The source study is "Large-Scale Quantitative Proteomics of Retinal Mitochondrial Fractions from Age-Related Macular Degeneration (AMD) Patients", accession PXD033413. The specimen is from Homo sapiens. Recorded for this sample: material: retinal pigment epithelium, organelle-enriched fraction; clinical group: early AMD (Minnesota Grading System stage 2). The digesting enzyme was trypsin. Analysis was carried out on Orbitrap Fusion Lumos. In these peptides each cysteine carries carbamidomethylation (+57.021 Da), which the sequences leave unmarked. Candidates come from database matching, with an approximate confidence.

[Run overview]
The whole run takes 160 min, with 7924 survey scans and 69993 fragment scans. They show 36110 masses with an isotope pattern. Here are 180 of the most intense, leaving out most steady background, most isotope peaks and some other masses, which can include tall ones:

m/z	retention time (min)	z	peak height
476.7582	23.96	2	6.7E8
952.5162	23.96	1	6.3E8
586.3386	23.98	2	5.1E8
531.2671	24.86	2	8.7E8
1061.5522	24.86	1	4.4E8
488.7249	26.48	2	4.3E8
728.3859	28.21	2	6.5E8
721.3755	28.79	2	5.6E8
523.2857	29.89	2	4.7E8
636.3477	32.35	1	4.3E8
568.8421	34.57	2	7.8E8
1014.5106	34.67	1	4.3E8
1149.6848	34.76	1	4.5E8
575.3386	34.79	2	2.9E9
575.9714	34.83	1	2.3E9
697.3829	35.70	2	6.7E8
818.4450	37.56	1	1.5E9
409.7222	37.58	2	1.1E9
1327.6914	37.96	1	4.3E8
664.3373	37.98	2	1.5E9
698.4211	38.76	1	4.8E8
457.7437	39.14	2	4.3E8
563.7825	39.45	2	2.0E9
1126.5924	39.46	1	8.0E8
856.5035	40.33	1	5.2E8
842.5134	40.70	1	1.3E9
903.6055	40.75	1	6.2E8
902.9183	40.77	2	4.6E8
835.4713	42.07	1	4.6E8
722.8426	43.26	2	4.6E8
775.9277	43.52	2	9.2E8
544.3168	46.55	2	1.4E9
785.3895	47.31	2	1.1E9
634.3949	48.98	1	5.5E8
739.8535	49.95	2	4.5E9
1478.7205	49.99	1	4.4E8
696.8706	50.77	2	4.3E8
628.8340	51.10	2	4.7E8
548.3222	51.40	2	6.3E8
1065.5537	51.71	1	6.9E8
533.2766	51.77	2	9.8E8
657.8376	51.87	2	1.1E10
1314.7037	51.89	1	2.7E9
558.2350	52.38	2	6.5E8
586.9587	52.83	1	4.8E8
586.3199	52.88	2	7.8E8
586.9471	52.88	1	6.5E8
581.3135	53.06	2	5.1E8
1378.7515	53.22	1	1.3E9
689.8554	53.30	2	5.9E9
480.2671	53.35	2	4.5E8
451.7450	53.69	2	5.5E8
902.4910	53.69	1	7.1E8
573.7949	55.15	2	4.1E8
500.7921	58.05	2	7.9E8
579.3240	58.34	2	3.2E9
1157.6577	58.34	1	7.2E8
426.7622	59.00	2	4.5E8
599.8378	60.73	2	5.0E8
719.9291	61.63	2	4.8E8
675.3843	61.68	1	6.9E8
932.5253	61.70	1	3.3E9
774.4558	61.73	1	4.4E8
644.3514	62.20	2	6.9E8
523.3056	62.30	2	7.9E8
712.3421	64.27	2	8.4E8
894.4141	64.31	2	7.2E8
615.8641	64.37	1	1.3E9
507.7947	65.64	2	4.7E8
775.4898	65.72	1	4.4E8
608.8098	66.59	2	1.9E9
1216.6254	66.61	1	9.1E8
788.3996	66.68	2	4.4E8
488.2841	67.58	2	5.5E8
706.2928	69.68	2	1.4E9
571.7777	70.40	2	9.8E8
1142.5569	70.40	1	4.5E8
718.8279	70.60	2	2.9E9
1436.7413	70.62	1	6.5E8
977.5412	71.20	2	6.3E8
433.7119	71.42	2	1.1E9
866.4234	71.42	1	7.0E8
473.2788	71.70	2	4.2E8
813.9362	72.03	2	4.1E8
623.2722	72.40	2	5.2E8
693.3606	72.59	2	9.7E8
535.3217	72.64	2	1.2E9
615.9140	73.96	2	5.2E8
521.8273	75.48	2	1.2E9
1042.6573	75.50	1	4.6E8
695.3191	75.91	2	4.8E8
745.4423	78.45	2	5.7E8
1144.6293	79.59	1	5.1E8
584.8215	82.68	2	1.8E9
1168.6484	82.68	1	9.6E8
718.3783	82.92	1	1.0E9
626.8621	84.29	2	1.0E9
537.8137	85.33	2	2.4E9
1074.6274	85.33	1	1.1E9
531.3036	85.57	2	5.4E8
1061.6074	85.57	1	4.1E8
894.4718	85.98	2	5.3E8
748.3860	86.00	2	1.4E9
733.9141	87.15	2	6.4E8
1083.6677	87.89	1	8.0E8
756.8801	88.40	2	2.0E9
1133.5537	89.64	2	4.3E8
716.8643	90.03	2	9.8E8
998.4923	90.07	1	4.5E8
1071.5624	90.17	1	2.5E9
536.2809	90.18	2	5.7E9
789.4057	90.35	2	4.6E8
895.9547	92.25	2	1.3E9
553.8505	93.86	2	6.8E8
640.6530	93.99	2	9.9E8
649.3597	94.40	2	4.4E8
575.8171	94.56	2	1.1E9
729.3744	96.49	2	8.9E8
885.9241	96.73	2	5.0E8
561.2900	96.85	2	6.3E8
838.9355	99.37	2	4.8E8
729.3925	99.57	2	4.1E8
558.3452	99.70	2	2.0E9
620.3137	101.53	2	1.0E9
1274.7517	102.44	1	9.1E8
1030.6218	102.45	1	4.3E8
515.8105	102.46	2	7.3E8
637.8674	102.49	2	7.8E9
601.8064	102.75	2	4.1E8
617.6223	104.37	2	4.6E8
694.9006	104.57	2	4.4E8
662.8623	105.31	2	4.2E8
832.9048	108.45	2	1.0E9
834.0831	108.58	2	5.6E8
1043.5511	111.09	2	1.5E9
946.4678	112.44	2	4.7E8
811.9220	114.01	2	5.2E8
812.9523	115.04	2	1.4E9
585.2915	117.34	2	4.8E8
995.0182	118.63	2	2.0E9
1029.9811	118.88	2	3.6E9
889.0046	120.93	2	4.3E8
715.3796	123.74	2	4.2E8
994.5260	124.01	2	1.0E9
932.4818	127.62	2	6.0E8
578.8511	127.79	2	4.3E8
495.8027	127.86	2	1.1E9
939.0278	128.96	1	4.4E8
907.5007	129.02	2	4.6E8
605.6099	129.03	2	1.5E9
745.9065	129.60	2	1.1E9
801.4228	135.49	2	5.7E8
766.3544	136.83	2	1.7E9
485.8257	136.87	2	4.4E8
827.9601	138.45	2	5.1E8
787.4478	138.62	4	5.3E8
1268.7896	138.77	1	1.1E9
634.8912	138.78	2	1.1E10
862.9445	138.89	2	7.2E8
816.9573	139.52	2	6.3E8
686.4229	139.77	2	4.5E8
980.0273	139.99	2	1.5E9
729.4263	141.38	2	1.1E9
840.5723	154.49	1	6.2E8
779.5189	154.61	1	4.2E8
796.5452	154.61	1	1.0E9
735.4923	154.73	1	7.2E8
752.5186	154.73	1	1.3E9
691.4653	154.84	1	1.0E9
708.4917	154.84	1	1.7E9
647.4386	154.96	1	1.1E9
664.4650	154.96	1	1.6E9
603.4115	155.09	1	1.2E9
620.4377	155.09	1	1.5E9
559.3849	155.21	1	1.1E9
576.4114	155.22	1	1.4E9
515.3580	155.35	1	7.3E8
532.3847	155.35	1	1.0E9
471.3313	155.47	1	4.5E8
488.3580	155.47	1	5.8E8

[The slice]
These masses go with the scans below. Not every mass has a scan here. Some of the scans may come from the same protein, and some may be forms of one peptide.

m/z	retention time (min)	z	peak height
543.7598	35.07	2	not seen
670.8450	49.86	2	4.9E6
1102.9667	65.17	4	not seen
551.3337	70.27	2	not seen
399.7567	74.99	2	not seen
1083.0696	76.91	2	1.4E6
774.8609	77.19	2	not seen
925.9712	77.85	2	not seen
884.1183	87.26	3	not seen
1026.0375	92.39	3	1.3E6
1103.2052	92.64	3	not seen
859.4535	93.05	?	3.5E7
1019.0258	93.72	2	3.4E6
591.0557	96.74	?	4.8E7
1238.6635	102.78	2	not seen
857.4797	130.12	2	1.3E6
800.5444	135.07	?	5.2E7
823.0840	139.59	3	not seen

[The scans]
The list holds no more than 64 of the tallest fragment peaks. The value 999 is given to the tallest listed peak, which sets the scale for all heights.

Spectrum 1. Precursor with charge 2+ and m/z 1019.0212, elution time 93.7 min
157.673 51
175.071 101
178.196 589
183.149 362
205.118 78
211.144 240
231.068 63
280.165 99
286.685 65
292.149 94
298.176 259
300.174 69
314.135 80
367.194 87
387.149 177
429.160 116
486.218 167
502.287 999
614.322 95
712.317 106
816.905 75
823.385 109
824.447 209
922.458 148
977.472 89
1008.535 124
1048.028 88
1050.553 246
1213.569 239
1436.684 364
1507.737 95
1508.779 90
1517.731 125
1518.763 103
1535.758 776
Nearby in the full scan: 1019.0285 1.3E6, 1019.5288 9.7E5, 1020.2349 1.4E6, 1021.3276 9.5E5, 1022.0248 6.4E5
Best hit: SPSDVKPLPSPDTDVPLSSV
Certainty: 99%
Peak labels: int SS (175.071), int PL-CO (183.149), y2 (205.118), int PL (211.144), int LPS-H2O (280.165), y3 (292.149), int LPS (298.176), int PDT (314.135), b4 (387.149), int PDTD (429.160), b5 (486.218), y5 (502.287), b6 (614.322), b16++ (816.905), b8 (824.447), b10 (1008.535), b14 (1436.684), b15-H2O (1517.731), b15 (1535.758)

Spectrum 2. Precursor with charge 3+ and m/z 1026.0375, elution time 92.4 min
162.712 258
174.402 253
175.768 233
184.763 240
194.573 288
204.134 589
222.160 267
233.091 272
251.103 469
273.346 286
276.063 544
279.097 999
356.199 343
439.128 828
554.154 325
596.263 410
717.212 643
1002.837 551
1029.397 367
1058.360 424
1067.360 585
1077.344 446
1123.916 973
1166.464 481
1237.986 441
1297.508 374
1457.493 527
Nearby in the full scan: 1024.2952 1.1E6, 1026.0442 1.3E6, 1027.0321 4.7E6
Best hit: YDYCDILECEEECMHCSGENYDGK
Certainty: 90%
Peak labels: y2 (204.134), a2 (251.103), int CD (276.063), b2 (279.097), int DYC (439.128), int DYCD (554.154), y5 (596.263), b5 (717.212), y16++ (1002.837), y9 (1029.397), y17-H2O++ (1058.360), y17++ (1067.360), y18++ (1123.916), y10 (1166.464), y20++ (1237.986), y11 (1297.508)

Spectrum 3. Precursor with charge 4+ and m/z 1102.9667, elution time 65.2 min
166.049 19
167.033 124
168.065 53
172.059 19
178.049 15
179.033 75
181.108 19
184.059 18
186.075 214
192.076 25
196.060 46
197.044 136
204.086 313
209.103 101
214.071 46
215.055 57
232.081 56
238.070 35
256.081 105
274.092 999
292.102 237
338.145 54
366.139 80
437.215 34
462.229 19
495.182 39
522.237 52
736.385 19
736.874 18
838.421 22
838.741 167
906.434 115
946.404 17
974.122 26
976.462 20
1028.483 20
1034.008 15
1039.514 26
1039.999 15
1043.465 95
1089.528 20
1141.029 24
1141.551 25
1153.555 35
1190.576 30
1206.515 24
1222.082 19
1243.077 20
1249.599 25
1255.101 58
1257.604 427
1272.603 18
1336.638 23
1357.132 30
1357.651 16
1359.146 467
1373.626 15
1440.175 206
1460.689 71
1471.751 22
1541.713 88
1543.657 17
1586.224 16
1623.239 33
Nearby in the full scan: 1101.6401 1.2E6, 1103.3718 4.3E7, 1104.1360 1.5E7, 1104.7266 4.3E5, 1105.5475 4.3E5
Best hit: no confident match

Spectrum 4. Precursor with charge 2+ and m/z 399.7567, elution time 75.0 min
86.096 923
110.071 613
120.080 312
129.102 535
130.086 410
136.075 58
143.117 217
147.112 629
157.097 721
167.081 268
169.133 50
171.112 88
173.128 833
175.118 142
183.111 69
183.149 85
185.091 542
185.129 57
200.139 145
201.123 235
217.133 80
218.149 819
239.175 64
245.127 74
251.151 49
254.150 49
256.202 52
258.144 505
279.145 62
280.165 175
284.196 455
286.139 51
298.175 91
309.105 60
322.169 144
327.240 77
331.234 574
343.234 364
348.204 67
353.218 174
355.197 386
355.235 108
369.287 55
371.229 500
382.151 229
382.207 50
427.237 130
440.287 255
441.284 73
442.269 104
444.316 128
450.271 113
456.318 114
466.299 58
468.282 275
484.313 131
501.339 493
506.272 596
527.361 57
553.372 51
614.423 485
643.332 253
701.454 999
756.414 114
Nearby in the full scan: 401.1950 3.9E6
Best hit: PSLGIIAK
Certainty: 99%
Peak labels: immonium L/I (86.096), y1-H2O (129.102), y1-NH3 (130.086), int LG-CO (143.117), y1 (147.112), a2 (157.097), b2-H2O (167.081), int LG (171.112), b2 (185.091), int IA (185.129), y2-H2O (200.139), y2-NH3 (201.123), y2 (218.149), int SLG (258.144), b3-H2O (280.165), int LGI (284.196), b3 (298.175), y3 (331.234), b4 (355.197), int GIIA (355.235), int SLGI (371.229), a5 (440.287), y4 (444.316), b5-H2O (450.271), b5 (468.282), y5-NH3 (484.313), y5 (501.339), y6 (614.423), y7 (701.454)

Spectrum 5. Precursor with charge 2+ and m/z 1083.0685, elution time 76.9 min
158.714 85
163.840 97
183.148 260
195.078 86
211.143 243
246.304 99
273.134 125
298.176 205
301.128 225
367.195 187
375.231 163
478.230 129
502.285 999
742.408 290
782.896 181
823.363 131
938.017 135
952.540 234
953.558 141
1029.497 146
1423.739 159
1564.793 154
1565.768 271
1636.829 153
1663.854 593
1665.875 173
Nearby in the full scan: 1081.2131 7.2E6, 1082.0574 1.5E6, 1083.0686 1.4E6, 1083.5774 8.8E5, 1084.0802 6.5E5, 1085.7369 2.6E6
Relative to scan 1, this peptide measures about 128.09 Da heavier. Shared peaks include scan 1's y5. Shifted by that mass: that scan's b6 to 742.408 (b7 here), b8 to 952.540 (b9 here), b14 to 1564.793 (b15 here), b15 to 1663.854 (b16 here).
Best hit: KSPSDVKPLPSPDTDVPLSSV
Certainty: 90%
Peak labels: int PL-CO (183.148), int PL (211.143), int LPS (298.176), y5 (502.285), b7 (742.408), b15++ (782.896), b9 (952.540), y10 (1029.497), y14 (1423.739), b15 (1564.793), b16 (1663.854)

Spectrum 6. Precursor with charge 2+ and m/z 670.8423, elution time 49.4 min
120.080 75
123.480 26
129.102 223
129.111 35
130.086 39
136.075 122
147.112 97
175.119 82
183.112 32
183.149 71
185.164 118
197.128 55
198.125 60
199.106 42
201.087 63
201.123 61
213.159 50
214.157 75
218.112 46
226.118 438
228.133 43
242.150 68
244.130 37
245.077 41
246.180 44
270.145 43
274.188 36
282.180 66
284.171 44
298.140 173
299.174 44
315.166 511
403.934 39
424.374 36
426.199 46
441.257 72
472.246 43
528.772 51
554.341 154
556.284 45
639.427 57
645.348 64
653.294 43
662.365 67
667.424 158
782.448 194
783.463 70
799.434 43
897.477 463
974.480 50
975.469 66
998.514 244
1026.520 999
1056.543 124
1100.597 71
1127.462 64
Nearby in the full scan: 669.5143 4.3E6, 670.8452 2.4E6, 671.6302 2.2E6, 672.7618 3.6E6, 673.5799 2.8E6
Best hit: RGVQIIDDEPQA
Certainty: 99%
Peak labels: int PQ-CO (198.125), y2-NH3 (201.087), int QI-CO (214.157), y2 (218.112), int PQ (226.118), int VQ (228.133), int QI (242.150), int DE (245.077), y3-NH3 (298.140), y3 (315.166), y4-H2O (426.199), b4 (441.257), b5 (554.341), a6 (639.427), b6 (667.424), b7 (782.448), b8 (897.477), b9 (1026.520)

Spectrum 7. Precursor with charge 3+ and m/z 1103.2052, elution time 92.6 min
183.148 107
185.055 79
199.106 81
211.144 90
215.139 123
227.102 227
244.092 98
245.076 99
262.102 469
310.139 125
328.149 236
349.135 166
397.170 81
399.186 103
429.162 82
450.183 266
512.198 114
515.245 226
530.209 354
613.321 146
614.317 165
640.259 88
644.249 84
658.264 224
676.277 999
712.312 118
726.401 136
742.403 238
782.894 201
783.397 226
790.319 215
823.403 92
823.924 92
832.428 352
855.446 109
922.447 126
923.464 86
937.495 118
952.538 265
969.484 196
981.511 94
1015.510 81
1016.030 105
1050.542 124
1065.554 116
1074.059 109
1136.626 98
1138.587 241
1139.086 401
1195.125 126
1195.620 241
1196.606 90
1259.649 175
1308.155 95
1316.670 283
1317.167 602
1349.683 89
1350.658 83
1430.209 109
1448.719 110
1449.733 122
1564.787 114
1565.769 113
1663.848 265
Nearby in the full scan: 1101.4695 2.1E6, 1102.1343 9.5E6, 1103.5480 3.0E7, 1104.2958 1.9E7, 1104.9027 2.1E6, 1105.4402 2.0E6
Compared with scan 5, the neutral mass is about 1142.47 Da heavier. The peaks in common include scan 5's b7, b9, b15, b15++ and b16.
Best hit: KSPSDVKPLPSPDTDVPLSSVEIENPETSDQ
Certainty: 99%
Peak labels: int PL-CO (183.148), b2-NH3 (199.106), int PL (211.144), int PE (227.102), y2-H2O (244.092), y2-NH3 (245.076), y2 (262.102), int PET-H2O (310.139), int PET (328.149), y3 (349.135), int PSPD (397.170), int PSDV (399.186), int PDTD (429.162), y4 (450.183), b5 (515.245), int PETSD (530.209), int PLSSVE (613.321), b6 (614.317), y6-H2O (658.264), y6 (676.277), b7 (742.403), b15++ (782.894), b15++ M+1 (783.397), y7 (790.319), b16-NH3++ (823.924), b16++ (832.428), b18++ (937.495), b9 (952.538), b21-NH3++ (1065.554), b21++ (1074.059), b11 (1136.626), b22++ (1138.587), b22++ M+1 (1139.086), b23++ (1195.125), b23++ M+1 (1195.620), b24++ (1259.649), b25-NH3++ (1308.155), b25++ (1316.670), b25++ M+1 (1317.167), b15 (1564.787), b16 (1663.848)

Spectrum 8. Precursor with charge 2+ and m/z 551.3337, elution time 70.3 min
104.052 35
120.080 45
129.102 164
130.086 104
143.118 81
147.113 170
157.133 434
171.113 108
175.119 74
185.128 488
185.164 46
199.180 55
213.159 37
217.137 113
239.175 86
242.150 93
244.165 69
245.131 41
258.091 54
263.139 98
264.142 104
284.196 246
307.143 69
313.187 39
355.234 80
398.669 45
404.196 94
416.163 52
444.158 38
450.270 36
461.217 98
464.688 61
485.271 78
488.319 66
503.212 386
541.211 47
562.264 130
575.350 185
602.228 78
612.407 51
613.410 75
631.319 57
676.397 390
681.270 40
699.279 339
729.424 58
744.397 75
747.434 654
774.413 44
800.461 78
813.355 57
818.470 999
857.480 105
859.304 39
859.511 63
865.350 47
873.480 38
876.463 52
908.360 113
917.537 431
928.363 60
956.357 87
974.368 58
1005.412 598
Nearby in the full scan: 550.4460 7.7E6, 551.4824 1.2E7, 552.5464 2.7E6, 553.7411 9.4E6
Best hit: ALVAATSSLLR
Certainty: 99%
Peak labels: int VA-CO (143.118), a2 (157.133), int VA (171.113), y1 (175.119), b2 (185.128), int LV-CO (185.164), int LV (213.159), int VAA (242.150), b3 (284.196), b4 (355.234), y9-H2O++ (450.270), y4 (488.319), y5 (575.350), y6 (676.397), y7-H2O (729.424), y7 (747.434), y8-H2O (800.461), y8 (818.470), y9 (917.537)

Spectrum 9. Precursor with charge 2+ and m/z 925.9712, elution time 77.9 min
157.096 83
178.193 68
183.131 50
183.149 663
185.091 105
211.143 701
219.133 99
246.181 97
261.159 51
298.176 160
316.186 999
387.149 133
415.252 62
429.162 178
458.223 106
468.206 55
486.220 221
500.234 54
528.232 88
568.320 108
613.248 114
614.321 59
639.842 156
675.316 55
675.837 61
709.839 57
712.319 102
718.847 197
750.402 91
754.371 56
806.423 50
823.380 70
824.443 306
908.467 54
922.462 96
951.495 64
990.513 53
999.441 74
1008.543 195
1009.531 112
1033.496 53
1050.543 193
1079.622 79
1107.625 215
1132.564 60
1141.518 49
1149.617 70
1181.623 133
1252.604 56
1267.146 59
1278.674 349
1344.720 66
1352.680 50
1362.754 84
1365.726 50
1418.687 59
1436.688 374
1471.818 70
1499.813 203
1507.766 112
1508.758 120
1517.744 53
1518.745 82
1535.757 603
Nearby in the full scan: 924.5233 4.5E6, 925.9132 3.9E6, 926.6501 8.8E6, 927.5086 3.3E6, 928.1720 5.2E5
Against scan 1, this peptide measures about 186.10 Da lighter. The peaks in common include that scan's b4, b5, b6, b8, b10, b14 and b15. Moved by the same mass: scan 1's y5 to 316.186 (y3 here).
Best hit: SPSDVKPLPSPDTDVPLS
Certainty: 99%
Peak labels: a2 (157.096), int PL-CO (183.149), b2 (185.091), int PL (211.143), y2 (219.133), y3-H2O (298.176), y3 (316.186), b4 (387.149), y4 (415.252), int PDTD (429.162), a5 (458.223), b5-H2O (468.206), b5 (486.220), int PDTDV (528.232), int PSPDTD (613.248), b6 (614.321), b14-H2O++ (709.839), b14++ (718.847), b8 (824.443), b10-H2O (990.513), b10 (1008.543), y13 (1365.726), b14-H2O (1418.687), b14 (1436.688), a15 (1507.766), a15 M+1 (1508.758), b15-H2O (1517.744), b15-NH3 (1518.745), b15 (1535.757)

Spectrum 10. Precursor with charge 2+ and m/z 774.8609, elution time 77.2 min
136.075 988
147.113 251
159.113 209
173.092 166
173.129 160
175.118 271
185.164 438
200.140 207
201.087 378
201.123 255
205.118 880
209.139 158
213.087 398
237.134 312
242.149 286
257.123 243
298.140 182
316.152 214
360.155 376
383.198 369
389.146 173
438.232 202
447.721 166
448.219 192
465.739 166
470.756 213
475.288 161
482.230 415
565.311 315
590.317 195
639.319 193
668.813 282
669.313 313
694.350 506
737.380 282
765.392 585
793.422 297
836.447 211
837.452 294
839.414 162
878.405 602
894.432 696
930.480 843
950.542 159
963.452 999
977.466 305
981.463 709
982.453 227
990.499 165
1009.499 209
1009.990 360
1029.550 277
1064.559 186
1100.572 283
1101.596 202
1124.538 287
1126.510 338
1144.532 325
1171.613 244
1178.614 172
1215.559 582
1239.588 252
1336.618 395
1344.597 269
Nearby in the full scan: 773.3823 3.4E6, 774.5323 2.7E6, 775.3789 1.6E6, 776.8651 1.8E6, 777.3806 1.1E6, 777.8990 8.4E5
Best hit: HVSIQEAESYAESV
Certainty: 99%
Peak labels: immonium Y (136.075), int EA-CO (173.092), int SI-CO (173.129), int EA (201.087), int SI (201.123), y2 (205.118), a2 (209.139), b2 (237.134), int IQ (242.149), y3-H2O (316.152), b7++ (383.198), b8++ (447.721), b9-H2O++ (482.230), b5 (565.311), b6 (694.350), b7 (765.392), b8 (894.432), b9-H2O (963.452), b9 (981.463), b10-H2O (1126.510), b10 (1144.532), b11 (1215.559), b12 (1344.597)

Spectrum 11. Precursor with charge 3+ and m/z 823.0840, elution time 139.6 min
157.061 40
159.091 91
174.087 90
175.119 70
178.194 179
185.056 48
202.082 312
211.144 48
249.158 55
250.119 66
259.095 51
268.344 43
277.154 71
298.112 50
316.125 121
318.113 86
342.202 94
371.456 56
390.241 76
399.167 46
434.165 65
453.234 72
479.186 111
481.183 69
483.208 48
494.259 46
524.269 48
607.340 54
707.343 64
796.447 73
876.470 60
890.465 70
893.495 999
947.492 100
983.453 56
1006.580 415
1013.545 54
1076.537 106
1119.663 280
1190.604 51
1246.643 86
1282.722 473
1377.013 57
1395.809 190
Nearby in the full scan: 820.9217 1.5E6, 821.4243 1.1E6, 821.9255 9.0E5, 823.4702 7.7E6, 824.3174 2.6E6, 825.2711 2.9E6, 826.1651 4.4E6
Best hit: NSNYYAMDLLYILPTHIQAAR
Certainty: 99%
Peak labels: a2 (174.087), y1 (175.119), b2-NH3 (185.056), b2 (202.082), int LP (211.144), int LY-CO (249.158), int LY (277.154), b3-H2O (298.112), b3 (316.125), int AMD (318.113), int DLL (342.202), int LLY (390.241), b4 (479.186), y7 (796.447), y8-NH3 (876.470), y8 (893.495), y9 (1006.580), y10 (1119.663), y11 (1282.722), y12 (1395.809)

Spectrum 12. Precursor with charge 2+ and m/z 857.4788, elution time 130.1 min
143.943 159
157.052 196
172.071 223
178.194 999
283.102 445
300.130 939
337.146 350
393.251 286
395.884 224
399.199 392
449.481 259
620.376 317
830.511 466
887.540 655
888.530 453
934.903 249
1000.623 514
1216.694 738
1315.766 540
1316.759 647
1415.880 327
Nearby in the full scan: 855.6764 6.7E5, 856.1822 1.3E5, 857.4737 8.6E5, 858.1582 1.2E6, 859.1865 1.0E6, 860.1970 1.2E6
Best hit: GNQVVSELGPIVQFVK
Certainty: 99%
Peak labels: b2 (172.071), b3-NH3 (283.102), b3 (300.130), y3 (393.251), b4 (399.199), y5 (620.376), y7 (830.511), y8 (887.540), y9 (1000.623), y11 (1216.694), y12 (1315.766), y12 M+1 (1316.759)

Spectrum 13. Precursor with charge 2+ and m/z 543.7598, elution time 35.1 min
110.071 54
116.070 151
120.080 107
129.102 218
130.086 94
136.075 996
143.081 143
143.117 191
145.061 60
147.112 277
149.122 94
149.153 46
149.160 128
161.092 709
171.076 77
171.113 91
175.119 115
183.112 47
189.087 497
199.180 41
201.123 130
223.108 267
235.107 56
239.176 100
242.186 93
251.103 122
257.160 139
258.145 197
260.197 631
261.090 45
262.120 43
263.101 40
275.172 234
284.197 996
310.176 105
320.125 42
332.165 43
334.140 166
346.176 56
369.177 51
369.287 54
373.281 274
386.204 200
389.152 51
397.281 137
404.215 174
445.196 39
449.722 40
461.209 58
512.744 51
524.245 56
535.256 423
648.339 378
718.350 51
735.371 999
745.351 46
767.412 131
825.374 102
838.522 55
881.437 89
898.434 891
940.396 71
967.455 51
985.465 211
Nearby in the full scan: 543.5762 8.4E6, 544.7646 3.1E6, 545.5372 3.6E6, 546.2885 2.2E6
Best hit: TSYSLMEQK
Certainty: 99%
Peak labels: y1-H2O (129.102), y1-NH3 (130.086), immonium Y (136.075), y1 (147.112), a2 (161.092), b2-H2O (171.076), int SL-H2O (183.112), b2 (189.087), int SL (201.123), int SY-CO (223.108), int SY (251.103), y2-H2O (257.160), y2-NH3 (258.145), int ME (261.090), y2 (275.172), int SLM (332.165), b3-H2O (334.140), y3-H2O (386.204), int MEQ (389.152), y3 (404.215), y7++ (449.722), int SLME (461.209), y4 (535.256), y5 (648.339), y6-NH3 (718.350), y6 (735.371), y7 (898.434), y8-H2O (967.455), y8 (985.465)

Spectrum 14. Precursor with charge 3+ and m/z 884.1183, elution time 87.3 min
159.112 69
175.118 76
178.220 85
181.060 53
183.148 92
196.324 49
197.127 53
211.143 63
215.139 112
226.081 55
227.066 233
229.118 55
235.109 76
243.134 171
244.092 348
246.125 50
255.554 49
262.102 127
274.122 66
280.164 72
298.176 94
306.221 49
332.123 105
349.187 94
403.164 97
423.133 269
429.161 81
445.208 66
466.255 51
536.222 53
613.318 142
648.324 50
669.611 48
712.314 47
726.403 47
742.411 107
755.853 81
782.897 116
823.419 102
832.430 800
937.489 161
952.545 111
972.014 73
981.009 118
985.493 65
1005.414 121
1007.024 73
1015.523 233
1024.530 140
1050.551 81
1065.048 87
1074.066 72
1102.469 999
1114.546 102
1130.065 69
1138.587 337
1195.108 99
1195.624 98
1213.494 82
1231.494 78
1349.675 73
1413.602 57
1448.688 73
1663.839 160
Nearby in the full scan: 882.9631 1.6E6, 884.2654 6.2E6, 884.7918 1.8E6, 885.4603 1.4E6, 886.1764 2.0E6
Against scan 5, this peptide measures about 485.21 Da heavier. The peaks in common include scan 5's b7, b9, b15++ and b16.
Best hit: KSPSDVKPLPSPDTDVPLSSVEIEN
Certainty: 90%
Peak labels: int PL-CO (183.148), int VP (197.127), int PL (211.143), int EI-CO (215.139), int VE (229.118), int EI (243.134), y2-H2O (244.092), y2 (262.102), int LPS-H2O (280.164), int LPS (298.176), int PDTD (429.161), int PLSSVE (613.318), b7 (742.411), b15++ (782.897), b16-H2O++ (823.419), b16++ (832.430), b18++ (937.489), b9 (952.545), b19-H2O++ (972.014), b19++ (981.009), b20-H2O++ (1015.523), b20++ (1024.530), b21-H2O++ (1065.048), b21++ (1074.066), b22-NH3++ (1130.065), b22++ (1138.587), b23++ (1195.108), b16 (1663.839)

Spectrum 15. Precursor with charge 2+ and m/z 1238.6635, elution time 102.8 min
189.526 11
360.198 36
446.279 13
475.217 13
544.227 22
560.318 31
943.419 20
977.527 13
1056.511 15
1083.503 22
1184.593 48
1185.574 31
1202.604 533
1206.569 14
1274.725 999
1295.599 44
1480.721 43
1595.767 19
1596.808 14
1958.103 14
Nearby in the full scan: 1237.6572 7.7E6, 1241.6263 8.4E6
Best hit: no reliable match

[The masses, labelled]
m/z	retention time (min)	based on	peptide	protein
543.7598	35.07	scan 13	TSYSLMEQK	RGR
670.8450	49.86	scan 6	RGVQIIDDEPQA	RAB21
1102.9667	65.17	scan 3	no label	-
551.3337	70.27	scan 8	ALVAATSSLLR	RGR
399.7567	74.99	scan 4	PSLGIIAK	CPT1A
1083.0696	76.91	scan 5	KSPSDVKPLPSPDTDVPLSSV	GYPA
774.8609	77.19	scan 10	HVSIQEAESYAESV	RAB21
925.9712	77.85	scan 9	SPSDVKPLPSPDTDVPLS	GYPA
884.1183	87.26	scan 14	KSPSDVKPLPSPDTDVPLSSVEIEN	GYPA
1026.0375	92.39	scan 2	YDYCDILECEEECMHCSGENYDGK	PLG
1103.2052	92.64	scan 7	KSPSDVKPLPSPDTDVPLSSVEIENPETSDQ	GYPA
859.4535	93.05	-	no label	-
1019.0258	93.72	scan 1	SPSDVKPLPSPDTDVPLSSV	GYPA
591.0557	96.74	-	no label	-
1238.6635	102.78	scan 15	no label	-
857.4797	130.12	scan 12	GNQVVSELGPIVQFVK	MTX2
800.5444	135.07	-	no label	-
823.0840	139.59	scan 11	NSNYYAMDLLYILPTHIQAAR	CPT1A

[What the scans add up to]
- Scans 1, 5, 7, 9 and 14: 5 peptides of Glycophorin-A (GYPA, P02724). These scans cover residues 120-150 of its 150 residues.
- Scans 4 and 11: 2 peptides of Carnitine O-palmitoyltransferase 1, liver isoform (CPT1A, P50416). These scans cover residues 79-86 and 251-271 of its 773 residues.
- Scans 6 and 10: 2 peptides of Ras-related protein Rab-21 (RAB21, Q9UL25). These scans cover residues 141-154 and 203-214 of its 225 residues.
- Scans 8 and 13: 2 peptides of RPE-retinal G protein-coupled receptor (RGR, P47804). These scans cover residues 69-79 and 194-202 of its 291 residues.